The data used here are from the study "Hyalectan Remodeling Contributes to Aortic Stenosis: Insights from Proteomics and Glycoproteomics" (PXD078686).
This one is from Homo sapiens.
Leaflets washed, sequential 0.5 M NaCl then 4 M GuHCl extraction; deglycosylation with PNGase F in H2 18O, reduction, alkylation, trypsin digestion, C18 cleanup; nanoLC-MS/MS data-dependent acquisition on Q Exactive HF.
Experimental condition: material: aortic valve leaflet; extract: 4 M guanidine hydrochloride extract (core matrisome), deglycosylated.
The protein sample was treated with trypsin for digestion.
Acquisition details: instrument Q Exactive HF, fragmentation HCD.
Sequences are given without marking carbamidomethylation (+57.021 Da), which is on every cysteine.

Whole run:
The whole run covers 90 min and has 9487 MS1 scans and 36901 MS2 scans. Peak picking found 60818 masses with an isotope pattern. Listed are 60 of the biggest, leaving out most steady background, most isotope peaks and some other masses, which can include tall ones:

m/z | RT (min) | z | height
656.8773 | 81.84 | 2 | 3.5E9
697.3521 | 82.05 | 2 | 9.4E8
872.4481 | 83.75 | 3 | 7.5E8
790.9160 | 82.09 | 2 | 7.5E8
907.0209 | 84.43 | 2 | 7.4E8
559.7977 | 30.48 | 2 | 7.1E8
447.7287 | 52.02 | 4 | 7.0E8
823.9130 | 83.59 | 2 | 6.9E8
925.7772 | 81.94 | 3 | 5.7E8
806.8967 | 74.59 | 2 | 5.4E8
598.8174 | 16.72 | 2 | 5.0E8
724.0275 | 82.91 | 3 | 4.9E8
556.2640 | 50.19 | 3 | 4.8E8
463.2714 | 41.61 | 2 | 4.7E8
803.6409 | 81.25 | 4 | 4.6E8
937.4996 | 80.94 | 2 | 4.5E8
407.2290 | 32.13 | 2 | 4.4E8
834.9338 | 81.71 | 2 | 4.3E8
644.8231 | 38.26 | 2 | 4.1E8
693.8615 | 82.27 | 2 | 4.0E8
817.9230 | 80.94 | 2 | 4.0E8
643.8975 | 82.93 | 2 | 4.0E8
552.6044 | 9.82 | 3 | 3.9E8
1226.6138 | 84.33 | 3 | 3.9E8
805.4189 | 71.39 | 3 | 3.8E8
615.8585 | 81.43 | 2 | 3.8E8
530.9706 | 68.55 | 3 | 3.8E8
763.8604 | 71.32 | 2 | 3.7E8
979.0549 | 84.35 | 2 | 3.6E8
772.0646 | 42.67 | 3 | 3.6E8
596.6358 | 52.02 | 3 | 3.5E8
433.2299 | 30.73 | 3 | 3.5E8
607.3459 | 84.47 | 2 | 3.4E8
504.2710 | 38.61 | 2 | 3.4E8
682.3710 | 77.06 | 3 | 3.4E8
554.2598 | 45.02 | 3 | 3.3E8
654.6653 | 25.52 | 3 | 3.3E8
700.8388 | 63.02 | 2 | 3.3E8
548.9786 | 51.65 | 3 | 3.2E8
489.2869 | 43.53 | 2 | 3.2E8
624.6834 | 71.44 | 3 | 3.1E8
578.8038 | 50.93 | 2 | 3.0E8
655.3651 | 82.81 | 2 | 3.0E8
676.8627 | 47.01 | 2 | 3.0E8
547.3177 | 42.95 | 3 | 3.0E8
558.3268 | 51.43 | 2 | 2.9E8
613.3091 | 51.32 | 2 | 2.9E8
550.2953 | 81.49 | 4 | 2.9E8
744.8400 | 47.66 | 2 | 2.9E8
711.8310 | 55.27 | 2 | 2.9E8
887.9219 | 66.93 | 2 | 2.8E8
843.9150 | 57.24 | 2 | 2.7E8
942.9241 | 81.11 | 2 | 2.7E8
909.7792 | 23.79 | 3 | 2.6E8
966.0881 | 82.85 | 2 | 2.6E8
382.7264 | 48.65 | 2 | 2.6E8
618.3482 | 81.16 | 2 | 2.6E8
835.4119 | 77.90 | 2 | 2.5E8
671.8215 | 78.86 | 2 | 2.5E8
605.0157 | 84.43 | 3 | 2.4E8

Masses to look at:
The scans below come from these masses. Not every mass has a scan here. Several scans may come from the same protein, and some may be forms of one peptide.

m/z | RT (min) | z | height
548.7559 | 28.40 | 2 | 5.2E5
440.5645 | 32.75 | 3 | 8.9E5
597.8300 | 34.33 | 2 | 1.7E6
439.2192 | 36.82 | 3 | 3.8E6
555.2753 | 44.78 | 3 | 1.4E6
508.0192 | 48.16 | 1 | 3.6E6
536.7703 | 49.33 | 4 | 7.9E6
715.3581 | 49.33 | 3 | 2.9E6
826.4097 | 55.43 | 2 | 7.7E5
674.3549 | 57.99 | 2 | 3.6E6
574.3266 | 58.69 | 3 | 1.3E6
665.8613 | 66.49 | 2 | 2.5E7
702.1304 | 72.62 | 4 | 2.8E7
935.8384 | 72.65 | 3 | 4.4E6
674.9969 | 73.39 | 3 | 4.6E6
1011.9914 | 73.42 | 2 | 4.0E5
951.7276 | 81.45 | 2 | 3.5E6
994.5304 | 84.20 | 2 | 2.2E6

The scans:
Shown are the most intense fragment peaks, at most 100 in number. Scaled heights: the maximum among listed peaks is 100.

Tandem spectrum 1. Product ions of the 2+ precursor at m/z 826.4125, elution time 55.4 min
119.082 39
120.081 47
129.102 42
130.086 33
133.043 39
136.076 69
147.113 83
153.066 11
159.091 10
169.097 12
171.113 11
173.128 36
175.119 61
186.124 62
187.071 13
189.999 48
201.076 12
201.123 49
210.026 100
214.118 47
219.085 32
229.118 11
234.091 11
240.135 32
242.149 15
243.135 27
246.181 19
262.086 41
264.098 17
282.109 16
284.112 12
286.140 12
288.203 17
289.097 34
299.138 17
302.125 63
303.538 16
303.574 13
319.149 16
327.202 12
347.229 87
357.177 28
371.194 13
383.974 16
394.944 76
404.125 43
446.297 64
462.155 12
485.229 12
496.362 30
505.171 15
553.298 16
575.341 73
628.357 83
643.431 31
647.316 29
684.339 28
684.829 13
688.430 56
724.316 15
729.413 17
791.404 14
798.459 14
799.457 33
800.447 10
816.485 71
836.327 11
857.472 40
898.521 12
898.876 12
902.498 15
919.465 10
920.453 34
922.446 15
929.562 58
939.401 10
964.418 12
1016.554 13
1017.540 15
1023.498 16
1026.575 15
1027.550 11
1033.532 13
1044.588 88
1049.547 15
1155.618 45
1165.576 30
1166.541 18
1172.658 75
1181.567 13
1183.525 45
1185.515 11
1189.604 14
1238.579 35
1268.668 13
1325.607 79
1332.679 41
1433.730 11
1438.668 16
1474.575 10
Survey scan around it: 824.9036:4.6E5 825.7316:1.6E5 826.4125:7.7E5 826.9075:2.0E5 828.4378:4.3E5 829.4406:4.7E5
Ion assignments: y1 +K 147.113 | y2 +V 246.181 | y3 +T 347.229 | y4 +V 446.297 | y5 +E 575.341 | y6 +I 688.430 | y7 +Q 816.485 | y8 +L 929.562 | y9 +D 1044.588 | y10 +Q 1172.658 | y11 +C 1332.679 | y12 +T 1433.730 | y1-H2O 129.102 | y1-NH3 130.086 | y7-NH3 799.457 | y9-H2O 1026.575 | y10-NH3 1155.618 | b3-H2O 299.138 | b10-H2O 1185.515 | int(QDL) 357.177 | int(QIE) 371.194 | int(CQD) 404.125 | int(TCQD) 505.171 | imm C(cam) 133.043
Peptide matches:
#1 NTTCQDLQIEVTVK with an M+3 precursor - moderate, 70%
#2 N[+0.9840]TTCQDLQIEVTVK with an M+2 precursor - very low, 20%
The extra dalton could be deamidation or an isotope peak.

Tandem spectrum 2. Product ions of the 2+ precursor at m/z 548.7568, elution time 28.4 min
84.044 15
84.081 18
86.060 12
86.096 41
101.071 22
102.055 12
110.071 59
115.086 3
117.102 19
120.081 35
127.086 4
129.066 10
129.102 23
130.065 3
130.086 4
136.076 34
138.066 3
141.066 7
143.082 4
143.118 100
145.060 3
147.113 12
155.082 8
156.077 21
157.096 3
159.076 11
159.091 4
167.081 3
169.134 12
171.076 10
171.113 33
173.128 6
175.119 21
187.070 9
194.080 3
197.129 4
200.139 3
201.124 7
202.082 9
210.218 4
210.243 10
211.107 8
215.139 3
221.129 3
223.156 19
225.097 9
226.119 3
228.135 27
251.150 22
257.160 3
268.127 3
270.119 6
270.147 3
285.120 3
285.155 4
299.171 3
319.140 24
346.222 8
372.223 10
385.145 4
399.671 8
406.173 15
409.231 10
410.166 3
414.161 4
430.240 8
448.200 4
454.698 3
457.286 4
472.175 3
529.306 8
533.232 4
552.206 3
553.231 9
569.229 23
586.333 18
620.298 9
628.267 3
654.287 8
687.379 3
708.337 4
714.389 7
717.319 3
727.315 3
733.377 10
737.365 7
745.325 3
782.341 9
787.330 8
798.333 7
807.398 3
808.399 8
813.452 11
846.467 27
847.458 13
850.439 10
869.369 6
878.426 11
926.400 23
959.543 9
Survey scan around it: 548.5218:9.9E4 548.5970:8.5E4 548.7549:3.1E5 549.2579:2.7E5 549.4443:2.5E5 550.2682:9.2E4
Ion assignments: y2 +HY 319.140 | y3 +S 406.173 | y5 +TF 654.287 | y7 +GA 782.341 | y8 +S 869.369 | y9 +G 926.400 | b2 +AV 171.113 | b3 +G 228.135 | y9-H2O++ 454.698 | a2 143.118 | a3 200.139 | int(GSG) 202.082 | imm H 110.071 | imm F 120.081 | imm Y 136.076
Peptide matches:
#1 AVGSGATFSHY - very high, 99%

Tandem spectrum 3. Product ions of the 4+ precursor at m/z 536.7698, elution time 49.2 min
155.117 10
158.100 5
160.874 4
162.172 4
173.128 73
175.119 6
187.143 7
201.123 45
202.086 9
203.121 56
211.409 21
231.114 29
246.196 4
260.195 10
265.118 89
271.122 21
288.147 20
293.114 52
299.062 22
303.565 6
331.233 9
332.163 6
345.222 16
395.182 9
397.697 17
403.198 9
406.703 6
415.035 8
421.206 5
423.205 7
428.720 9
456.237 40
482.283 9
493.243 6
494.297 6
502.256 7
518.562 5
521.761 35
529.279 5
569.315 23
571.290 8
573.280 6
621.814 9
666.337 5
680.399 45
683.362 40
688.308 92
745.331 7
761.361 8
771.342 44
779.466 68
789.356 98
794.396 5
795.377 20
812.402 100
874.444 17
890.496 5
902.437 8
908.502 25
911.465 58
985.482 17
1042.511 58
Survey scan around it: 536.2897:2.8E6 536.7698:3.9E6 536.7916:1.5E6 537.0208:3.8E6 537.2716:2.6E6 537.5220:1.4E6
Ion assignments: y1 +R 175.119 | y3 +GL 345.222 | y4 +H 482.283 | y5 +S 569.315 | y6 +N 683.362 | y7 +E 812.402 | y7++ 406.703 | y8 +V 911.465 | y8++ 456.237 | y9 +M 1042.511 | y9++ 521.761 | y10++ +V 571.290 | y11++ +T 621.814 | b2 +MR 288.147 | b5 +PST 573.280 | b6 +D 688.308 | b7 +T 789.356 | b7++ 395.182 | b8 +I 902.437 | b9++ +T 502.256 | b18++ 985.482 | y6-NH3 666.337 | y7-H2O 794.396 | y7-NH3 795.377 | y7-H2O++ 397.697 | b2-NH3 271.122 | b7-H2O 771.342 | b9-H2O++ 493.243 | a7 761.361 | a8 874.444 | int(TV-CO) 173.128 | int(TV) 201.123 | int(VM-CO) 203.121 | int(VM) 231.114 | int(TVM) 332.163
Peptide matches:
#1 MRPSTDTITVMVENSHGLR - very high, 99%

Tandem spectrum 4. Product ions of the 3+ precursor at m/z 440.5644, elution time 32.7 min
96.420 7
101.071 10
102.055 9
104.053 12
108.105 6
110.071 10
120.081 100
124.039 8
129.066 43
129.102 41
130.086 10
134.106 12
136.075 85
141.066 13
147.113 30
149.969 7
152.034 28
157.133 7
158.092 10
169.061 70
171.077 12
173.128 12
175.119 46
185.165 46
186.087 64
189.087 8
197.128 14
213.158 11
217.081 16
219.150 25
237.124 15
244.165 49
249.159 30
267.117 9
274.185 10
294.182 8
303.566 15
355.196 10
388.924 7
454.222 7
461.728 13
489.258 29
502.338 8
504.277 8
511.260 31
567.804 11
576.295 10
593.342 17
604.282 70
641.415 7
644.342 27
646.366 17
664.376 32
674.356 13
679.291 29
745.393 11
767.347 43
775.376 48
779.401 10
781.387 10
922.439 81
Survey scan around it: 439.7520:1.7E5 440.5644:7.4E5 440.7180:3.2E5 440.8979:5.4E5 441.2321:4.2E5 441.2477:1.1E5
Ion assignments: y1 +K 147.113 | y2 +P 244.165 | y5 +N[+0.9840]RE 644.342 | y6 +M 775.376 | y7 +F 922.439 | y7++ 461.728 | y8++ +V 511.260 | y9++ +I 567.804 | b2 +GQ 186.087 | y1-H2O 129.102 | y1-NH3 130.086 | y3-H2O 355.196 | b2-NH3 169.061 | a2 158.092 | imm Q 101.071 | imm E 102.055 | imm M 104.053 | imm F 120.081
Peptide matches:
#1 GQIVFMN[+0.9840]REPK - very high, 98%

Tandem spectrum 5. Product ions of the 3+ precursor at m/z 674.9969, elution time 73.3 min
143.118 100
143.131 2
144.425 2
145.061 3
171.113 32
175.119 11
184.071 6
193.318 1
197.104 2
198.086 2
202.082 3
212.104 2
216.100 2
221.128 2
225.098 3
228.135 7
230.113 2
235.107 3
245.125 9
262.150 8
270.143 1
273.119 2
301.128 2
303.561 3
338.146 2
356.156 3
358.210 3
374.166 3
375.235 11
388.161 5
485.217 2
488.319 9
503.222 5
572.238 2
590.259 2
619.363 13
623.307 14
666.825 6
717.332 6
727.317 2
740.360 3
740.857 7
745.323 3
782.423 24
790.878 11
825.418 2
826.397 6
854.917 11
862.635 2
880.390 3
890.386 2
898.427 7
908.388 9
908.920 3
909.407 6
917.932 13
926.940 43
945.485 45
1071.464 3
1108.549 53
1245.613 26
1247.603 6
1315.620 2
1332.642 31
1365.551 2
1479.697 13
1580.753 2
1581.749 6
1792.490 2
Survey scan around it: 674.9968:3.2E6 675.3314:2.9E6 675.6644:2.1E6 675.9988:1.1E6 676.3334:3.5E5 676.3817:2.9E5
Compared with scan 2, this peptide measures about 926.47 Da heavier. The peaks in common include that scan's b2 and b3. Moved by the same mass: scan 2's y2 to 1245.613 (y9 here), y3 to 1332.642 (y10 here), y5 to 1580.753 (y12 here).
Ion assignments: y1 +R 175.119 | y2 +S 262.150 | y3 +L 375.235 | y4 +I 488.319 | y5 +M 619.363 | y6 +Y 782.423 | y7 +Y 945.485 | y8 +Y 1108.549 | y9 +H 1245.613 | y9++ 623.307 | y10 +S 1332.642 | y10++ 666.825 | y11 +F 1479.697 | y11++ 740.360 | y12 +T 1580.753 | y12++ 790.878 | y13++ +A 826.397 | y14++ +G 854.917 | y15++ +S 898.427 | y16++ +G 926.940 | b2 +AV 171.113 | b3 +G 228.135 | y2-NH3 245.125 | y3-NH3 358.210 | y10-NH3 1315.620 | y16-H2O++ 917.932 | a2 143.118 | int(GS) 145.061 | int(GSG-H2O) 184.071 | int(SH-CO) 197.104 | int(SGA-H2O) 198.086 | int(GSG) 202.082 | int(GAT-H2O) 212.104 | int(SGA) 216.100 | int(SH) 225.098 | int(GAT) 230.113 | int(FS) 235.107 | int(GSGA) 273.119 | int(HY) 301.128 | int(SHY) 388.161
Peptide matches:
#1 AVGSGATFSHYYYMILSR - very high, 99%

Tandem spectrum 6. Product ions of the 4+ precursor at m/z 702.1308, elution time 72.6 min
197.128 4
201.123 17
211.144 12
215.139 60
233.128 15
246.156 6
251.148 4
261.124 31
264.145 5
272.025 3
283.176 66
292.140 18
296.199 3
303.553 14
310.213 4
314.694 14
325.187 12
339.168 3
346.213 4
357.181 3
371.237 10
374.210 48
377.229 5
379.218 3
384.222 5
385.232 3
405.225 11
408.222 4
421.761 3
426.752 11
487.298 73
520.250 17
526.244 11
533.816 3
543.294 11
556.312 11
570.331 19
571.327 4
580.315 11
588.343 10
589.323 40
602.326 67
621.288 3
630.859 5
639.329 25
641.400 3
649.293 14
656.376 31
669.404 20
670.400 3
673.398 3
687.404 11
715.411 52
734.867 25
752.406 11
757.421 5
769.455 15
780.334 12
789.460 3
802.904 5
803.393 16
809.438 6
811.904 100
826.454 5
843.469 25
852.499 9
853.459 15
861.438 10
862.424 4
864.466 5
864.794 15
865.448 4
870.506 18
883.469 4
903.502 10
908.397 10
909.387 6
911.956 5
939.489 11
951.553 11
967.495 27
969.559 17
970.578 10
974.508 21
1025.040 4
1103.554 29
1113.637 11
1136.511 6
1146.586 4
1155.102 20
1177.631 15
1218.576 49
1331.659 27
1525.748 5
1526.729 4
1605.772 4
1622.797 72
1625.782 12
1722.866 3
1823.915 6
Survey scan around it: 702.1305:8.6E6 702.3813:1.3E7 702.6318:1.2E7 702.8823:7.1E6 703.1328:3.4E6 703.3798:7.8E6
Ion assignments: y2 +AR 246.156 | y3 +Q 374.210 | y4 +I 487.298 | y5 +D 602.326 | y6 +L 715.411 | y7 +Q 843.469 | y8 +M 974.508 | y9 +E 1103.554 | y10 +D 1218.576 | y11 +L 1331.659 | y12++ +H 734.867 | y13 +G 1525.748 | y14 +P 1622.797 | y14++ 811.904 | y15++ +V 861.438 | y16++ +T 911.956 | y18++ +IL 1025.040 | y20++ +PY 1155.102 | y23+++ +PGK 864.466 | b2 +IT 215.139 | b7 757.421 | b7++ 379.218 | b8 +I 870.506 | b13++ 669.404 | y7-NH3 826.454 | y14-NH3 1605.772 | y14-H2O++ 802.904 | y14-NH3++ 803.393 | y20-NH3++ 1146.586 | b2-H2O 197.128 | b8-H2O 852.499 | b8-H2O++ 426.752 | b10-H2O++ 533.816 | int(TV) 201.123 | int(PY-CO) 233.128 | int(HL) 251.148 | int(PY) 261.124 | int(PGK) 283.176 | int(PGH) 292.140 | int(TPGK) 384.222 | int(PGHL) 405.225 | int(PGHLD) 520.250 | int(PGKPY) 543.294 | int(PYILT) 588.343 | int(PGHLDE) 649.293 | int(PGKPYI) 656.376 | int(PYILTV) 687.404
Peptide matches:
#1 ITPGKPYILTVPGHLDEMQLDIQAR - very high, 99%

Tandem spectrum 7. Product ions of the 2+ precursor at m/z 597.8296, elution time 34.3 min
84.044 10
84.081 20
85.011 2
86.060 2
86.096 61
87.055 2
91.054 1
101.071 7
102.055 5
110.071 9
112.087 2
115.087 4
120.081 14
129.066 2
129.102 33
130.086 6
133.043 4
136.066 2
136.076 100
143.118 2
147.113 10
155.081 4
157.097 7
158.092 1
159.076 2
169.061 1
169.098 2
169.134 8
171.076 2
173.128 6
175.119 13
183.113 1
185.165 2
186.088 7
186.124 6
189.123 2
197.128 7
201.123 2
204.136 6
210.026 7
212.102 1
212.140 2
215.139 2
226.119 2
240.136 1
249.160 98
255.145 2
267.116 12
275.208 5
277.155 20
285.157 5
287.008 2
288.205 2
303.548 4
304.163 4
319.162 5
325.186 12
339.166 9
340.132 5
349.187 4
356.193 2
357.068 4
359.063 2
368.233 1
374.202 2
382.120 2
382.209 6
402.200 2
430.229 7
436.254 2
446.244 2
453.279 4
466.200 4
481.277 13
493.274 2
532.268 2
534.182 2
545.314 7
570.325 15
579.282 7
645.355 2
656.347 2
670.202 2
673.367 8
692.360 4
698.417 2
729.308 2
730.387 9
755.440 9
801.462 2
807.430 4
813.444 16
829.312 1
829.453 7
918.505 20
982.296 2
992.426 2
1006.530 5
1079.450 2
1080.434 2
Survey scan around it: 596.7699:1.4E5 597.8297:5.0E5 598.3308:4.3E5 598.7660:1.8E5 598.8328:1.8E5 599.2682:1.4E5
Ion assignments: y2 +VA 189.123 | y4 +QG 374.202 | y6 +PV 570.325 | y7 +K 698.417 | y8 +G 755.440 | y9 +Y 918.505 | b2 +YI 277.155 | b9 1006.530 | y4-H2O 356.193 | b5-H2O++ 304.163 | a2 249.160 | int(GV-CO) 129.102 | int(GV) 157.097 | int(QG-CO) 158.092 | int(PV-CO) 169.134 | int(QG) 186.088 | int(GK) 186.124 | int(PV) 197.128 | int(VQG) 285.157 | int(PVQ) 325.186 | int(YGK) 349.187 | int(PVQG) 382.209 | int(KPVQ) 453.279 | int(PVQGV) 481.277 | imm Q-NH3 84.044 | imm K-NH3 84.081 | imm L/I 86.096 | imm Q 101.071 | imm Y 136.076
Peptide matches:
#1 YIYGKPVQGVA - moderate, 75%

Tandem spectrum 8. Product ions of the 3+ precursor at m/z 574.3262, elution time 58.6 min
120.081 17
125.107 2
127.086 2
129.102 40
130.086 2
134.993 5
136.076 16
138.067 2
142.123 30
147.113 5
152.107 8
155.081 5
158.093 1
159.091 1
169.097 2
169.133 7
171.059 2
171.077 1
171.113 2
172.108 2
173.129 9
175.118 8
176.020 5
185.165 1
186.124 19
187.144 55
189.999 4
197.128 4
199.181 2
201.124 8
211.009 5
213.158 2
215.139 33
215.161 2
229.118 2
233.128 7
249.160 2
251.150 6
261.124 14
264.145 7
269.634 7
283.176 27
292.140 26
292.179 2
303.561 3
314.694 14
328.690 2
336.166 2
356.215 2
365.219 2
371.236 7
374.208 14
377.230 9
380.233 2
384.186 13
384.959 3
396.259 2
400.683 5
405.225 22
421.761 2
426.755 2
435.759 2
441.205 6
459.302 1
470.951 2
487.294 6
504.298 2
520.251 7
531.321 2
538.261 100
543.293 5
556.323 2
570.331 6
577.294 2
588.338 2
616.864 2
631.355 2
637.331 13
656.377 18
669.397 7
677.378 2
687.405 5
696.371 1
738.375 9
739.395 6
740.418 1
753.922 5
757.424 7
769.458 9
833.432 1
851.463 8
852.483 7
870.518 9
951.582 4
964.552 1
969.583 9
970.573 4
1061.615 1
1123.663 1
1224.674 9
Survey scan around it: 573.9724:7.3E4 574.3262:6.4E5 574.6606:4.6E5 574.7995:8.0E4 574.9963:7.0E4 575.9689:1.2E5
Against scan 6, the neutral mass is about 1084.54 Da lighter. Recurring here: that scan's b2, b7, b8 and b13++. Shifted by that mass, divided by the ion's charge: that scan's y13 to 441.205 (y4 here), y14 to 538.261 (y5 here), y14++ to 269.634 (y5++ here).
Ion assignments: y3 +HLD 384.186 | y4 +G 441.205 | y5 +P 538.261 | y5++ 269.634 | y6 +V 637.331 | y7 +T 738.375 | y8 +L 851.463 | y9 +I 964.552 | y11 +PY 1224.674 | y14++ +PGK 753.922 | b2 +IT 215.139 | b5++ +PGK 249.160 | b7 +PY 757.424 | b8 +I 870.518 | b8++ 435.759 | b13++ 669.397 | y2-H2O 229.118 | y5-H2O 520.251 | b2-H2O 197.128 | b8-H2O 852.483 | b8-H2O++ 426.755 | a2 187.144 | int(PG-CO) 127.086 | int(PG) 155.081 | int(TV-CO) 173.129 | int(GK) 186.124 | int(TV) 201.124 | int(PY-CO) 233.128 | int(HL) 251.150 | int(PY) 261.124 | int(PGK) 283.176 | int(PGH) 292.140 | int(PYI) 374.208 | int(PGHL) 405.225 | int(PYIL) 487.294 | int(PGKPY) 543.293 | int(PYILT) 588.338 | int(PGKPYI) 656.377 | int(PYILTV) 687.405 | imm Y 136.076
Peptide matches:
#1 ITPGKPYILTVPGHLD - very high, 99%

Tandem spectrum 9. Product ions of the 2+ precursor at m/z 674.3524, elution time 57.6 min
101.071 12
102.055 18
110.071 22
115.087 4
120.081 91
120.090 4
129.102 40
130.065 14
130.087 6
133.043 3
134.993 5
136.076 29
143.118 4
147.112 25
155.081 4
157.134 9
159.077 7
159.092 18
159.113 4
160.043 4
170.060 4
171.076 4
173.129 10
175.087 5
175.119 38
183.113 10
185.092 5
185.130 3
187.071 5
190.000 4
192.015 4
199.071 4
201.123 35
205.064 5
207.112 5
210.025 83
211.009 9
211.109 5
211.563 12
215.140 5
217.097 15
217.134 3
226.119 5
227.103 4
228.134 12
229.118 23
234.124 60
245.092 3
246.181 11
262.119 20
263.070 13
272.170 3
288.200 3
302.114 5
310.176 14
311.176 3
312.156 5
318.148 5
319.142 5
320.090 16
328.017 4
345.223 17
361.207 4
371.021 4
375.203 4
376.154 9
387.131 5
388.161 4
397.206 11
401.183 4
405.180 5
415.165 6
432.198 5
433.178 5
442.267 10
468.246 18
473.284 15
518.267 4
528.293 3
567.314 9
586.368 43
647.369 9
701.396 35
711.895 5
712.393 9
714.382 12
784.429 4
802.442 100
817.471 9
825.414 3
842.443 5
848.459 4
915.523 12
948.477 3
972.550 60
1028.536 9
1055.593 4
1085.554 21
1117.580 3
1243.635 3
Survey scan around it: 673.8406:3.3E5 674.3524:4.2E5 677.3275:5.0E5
Ion assignments: y1 +R 175.119 | y2 +L 288.200 | y3 +G 345.223 | y4 +Q 473.284 | y5 +L 586.368 | y6 +D 701.396 | y7 +T 802.442 | y8 +I 915.523 | y9 +G 972.550 | b2 +LN[+0.9840] 229.118 | b3 +M[+15.9949] 376.154 | b4 +G 433.178 | y7-H2O 784.429 | b2-H2O 211.109 | b3-CH4SO 312.156 | b4-H2O 415.165 | a2 201.123 | a4 405.180 | int(M[+15.9949]GI) 318.148 | int(N[+0.9840]M[+15.9949]G) 320.090 | imm Q 101.071
Peptide matches:
#1 LN[+0.9840]M[+15.9949]GITDLQGLR - very high, 99%

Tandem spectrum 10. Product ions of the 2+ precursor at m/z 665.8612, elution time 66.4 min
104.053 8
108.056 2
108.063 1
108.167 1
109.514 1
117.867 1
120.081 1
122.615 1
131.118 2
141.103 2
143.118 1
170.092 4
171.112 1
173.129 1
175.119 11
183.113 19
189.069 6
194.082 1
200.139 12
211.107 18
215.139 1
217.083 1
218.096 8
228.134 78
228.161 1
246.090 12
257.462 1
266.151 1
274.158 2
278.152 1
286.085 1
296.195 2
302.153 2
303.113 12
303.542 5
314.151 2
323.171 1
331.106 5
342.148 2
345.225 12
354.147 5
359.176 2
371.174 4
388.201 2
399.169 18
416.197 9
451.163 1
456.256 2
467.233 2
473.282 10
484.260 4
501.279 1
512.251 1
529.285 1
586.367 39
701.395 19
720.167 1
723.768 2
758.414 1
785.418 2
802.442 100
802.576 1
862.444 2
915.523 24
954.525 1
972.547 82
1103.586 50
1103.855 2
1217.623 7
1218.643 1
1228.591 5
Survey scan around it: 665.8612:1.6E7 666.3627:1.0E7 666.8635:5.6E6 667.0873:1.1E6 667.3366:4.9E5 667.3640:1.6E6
Against scan 9, this peptide measures about 16.98 Da lighter. The peaks in common include scan 9's y1, y3, y4, y5, y6, y7, y8 and y9. Moved by the same mass: that scan's b3 to 359.176, b4 to 416.197.
Ion assignments: y1 +R 175.119 | y3 +GL 345.225 | y4 +Q 473.282 | y5 +L 586.367 | y6 +D 701.395 | y7 +T 802.442 | y8 +I 915.523 | y9 +G 972.547 | y10 +M 1103.586 | y11 +N 1217.623 | b2 +LN 228.134 | b3 +M 359.176 | b4 +G 416.197 | b5 +I 529.285 | y4-NH3 456.256 | y7-NH3 785.418 | b2-NH3 211.107 | b3-NH3 342.148 | b4-NH3 399.169 | b5-NH3 512.251 | a2 200.139 | a4 388.201 | int(GI-CO) 143.118 | int(GI) 171.112 | int(MG) 189.069 | int(IT) 215.139 | int(TD) 217.083 | int(NM-CO) 218.096 | int(NM) 246.090 | int(MGI) 302.153 | int(NMG) 303.113 | imm M 104.053
Peptide matches:
#1 LNMGITDLQGLR - very high, 99%

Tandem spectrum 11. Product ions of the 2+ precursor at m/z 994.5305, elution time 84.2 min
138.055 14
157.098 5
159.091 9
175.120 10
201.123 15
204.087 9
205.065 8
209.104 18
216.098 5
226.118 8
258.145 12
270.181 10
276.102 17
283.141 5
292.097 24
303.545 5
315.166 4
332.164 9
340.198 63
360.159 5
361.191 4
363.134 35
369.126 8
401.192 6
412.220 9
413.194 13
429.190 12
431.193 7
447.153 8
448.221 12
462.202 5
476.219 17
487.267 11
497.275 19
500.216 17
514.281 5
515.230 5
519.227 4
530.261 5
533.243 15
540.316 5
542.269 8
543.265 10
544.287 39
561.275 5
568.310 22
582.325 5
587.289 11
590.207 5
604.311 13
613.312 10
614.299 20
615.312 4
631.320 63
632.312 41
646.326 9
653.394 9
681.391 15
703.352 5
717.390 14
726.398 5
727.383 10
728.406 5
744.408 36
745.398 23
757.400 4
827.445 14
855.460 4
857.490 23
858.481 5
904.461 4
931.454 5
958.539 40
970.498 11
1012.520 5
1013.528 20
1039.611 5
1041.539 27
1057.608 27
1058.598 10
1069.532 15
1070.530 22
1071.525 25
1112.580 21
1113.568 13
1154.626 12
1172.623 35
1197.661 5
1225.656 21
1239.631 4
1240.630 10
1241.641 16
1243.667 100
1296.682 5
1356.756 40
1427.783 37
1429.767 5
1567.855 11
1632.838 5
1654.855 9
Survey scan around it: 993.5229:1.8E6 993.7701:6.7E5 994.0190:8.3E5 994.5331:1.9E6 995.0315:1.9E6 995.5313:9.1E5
Ion assignments: y3 +HAL 340.198 | y4 +F 487.267 | y5 +G 544.287 | y6 +S 631.320 | y7 +L 744.408 | y8 +L 857.490 | y9 +T 958.539 | y10 +V 1057.608 | y11 +D 1172.623 | y12 +A 1243.667 | y13 +I 1356.756 | y14 +A 1427.783 | b2 +VG 157.098 | b3 +L 270.181 | b6 +SGM[+15.9949] 561.275 | b7 +A 632.312 | b8 +I 745.398 | b10 +AD 931.454 | y6-H2O 613.312 | y7-H2O 726.398 | y10-H2O 1039.611 | y11-H2O 1154.626 | y12-H2O 1225.656 | y16-CH4SO 1567.855 | b6-CH4SO 497.275 | b6-H2O 543.265 | b7-CH4SO 568.310 | b7-H2O 614.299 | b8-CH4SO 681.391 | b8-H2O 727.383 | b11-H2O 1012.520 | b12-H2O 1113.568 | a7 604.311 | int(LS) 201.123 | int(GM[+15.9949]) 205.065 | int(HA) 209.104 | int(GLS) 258.145 | int(GM[+15.9949]A) 276.102 | int(SGM[+15.9949]) 292.097 | int(GLSG) 315.166 | int(M[+15.9949]AI) 332.164 | int(SGM[+15.9949]A) 363.134 | int(GFHA) 413.194 | int(SGFH) 429.190
Peptide matches:
#1 VGLSGM[+15.9949]AIADVTLLSGFHAL - very high, 99%

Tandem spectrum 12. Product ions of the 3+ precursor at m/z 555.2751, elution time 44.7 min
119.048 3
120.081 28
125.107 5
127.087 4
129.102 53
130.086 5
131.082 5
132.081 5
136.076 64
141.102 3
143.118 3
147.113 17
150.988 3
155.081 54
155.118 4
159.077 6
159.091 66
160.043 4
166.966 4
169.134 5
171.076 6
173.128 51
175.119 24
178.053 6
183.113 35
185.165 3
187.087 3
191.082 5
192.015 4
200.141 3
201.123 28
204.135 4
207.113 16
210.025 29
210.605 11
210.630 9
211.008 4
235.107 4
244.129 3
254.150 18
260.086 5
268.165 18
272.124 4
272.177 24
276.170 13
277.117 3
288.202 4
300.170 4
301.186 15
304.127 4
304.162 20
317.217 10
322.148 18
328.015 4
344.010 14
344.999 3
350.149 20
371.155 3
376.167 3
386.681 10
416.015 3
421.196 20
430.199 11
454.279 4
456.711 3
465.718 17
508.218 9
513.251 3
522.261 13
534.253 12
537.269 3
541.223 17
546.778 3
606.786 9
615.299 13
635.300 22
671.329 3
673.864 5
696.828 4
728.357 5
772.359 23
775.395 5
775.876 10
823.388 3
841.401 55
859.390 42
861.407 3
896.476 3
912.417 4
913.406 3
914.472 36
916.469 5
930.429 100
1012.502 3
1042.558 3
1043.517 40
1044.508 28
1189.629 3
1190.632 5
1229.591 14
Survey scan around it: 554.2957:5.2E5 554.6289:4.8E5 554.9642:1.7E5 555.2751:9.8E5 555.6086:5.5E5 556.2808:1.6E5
Ion assignments: y1 +R 175.119 | y2 +E 304.162 | y4 +TE 534.253 | y5 +T 635.300 | y6 +H 772.359 | y6++ 386.681 | y7 +S 859.390 | y7++ 430.199 | y8 +A 930.429 | y8++ 465.718 | y9 +I 1043.517 | y9++ 522.261 | y10 +W 1229.591 | y10++ 615.299 | y11++ +Y 696.828 | b2 +LS 201.123 | y7-H2O++ 421.196 | y8-H2O 912.417 | y8-NH3 913.406 | y8-H2O++ 456.711 | y9-H2O++ 513.251 | y10-NH3++ 606.786 | b2-H2O 183.113 | b3-H2O 254.150 | a2 173.128 | int(SA-CO) 131.082 | int(SA) 159.077 | int(AY-CO) 207.113 | int(AY) 235.107 | int(WI-CO) 272.177 | int(WI) 300.170 | int(YW) 350.149 | int(SAYW) 508.218 | imm Y 136.076 | imm W 159.091
Peptide matches:
#1 LSAYWIASHTTEER - very high, 99%

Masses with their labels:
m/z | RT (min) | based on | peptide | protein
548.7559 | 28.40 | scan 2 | AVGSGATFSHY | C4B (or a close relative)
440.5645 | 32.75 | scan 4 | GQIVFMN[+0.9840]REPK | C4B (or a close relative)
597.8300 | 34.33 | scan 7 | YIYGKPVQGVA (uncertain) | C4B (or a close relative), if the peptide is right
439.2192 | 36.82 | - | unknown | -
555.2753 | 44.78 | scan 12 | LSAYWIASHTTEER | C4B (or a close relative)
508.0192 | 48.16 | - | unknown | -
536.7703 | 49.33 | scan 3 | MRPSTDTITVMVENSHGLR | C4B (or a close relative)
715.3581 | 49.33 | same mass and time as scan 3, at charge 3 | MRPSTDTITVMVENSHGLR | C4B (or a close relative)
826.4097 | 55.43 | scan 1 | NTTCQDLQIEVTVK with an M+3 precursor (uncertain) | C4B (or a close relative)
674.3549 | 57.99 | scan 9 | LN[+0.9840]M[+15.9949]GITDLQGLR | C4B (or a close relative)
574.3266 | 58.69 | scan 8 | ITPGKPYILTVPGHLD | C4B (or a close relative)
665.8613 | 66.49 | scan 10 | LNMGITDLQGLR | C4B (or a close relative)
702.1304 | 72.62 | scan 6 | ITPGKPYILTVPGHLDEMQLDIQAR | C4B (or a close relative)
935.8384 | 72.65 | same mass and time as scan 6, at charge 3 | ITPGKPYILTVPGHLDEMQLDIQAR | C4B (or a close relative)
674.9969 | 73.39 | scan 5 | AVGSGATFSHYYYMILSR | C4B (or a close relative)
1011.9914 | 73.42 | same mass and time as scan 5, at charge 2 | AVGSGATFSHYYYMILSR | C4B (or a close relative)
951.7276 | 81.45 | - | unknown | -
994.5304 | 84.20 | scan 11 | VGLSGM[+15.9949]AIADVTLLSGFHAL | C4B (or a close relative)

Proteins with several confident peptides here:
- Scans 1, 2, 3, 4, 5, 6, 8, 9, 10, 11 and 12: 10 peptides of Complement C4-B (C4B, P0C0L5). These scans cover residues 167-185, 245-269, 326-337, 495-523, 1312-1325, 1391-1404 and 1478-1497 of its 1744 residues. Each could also come from a close relative. Scan 7 may belong here too.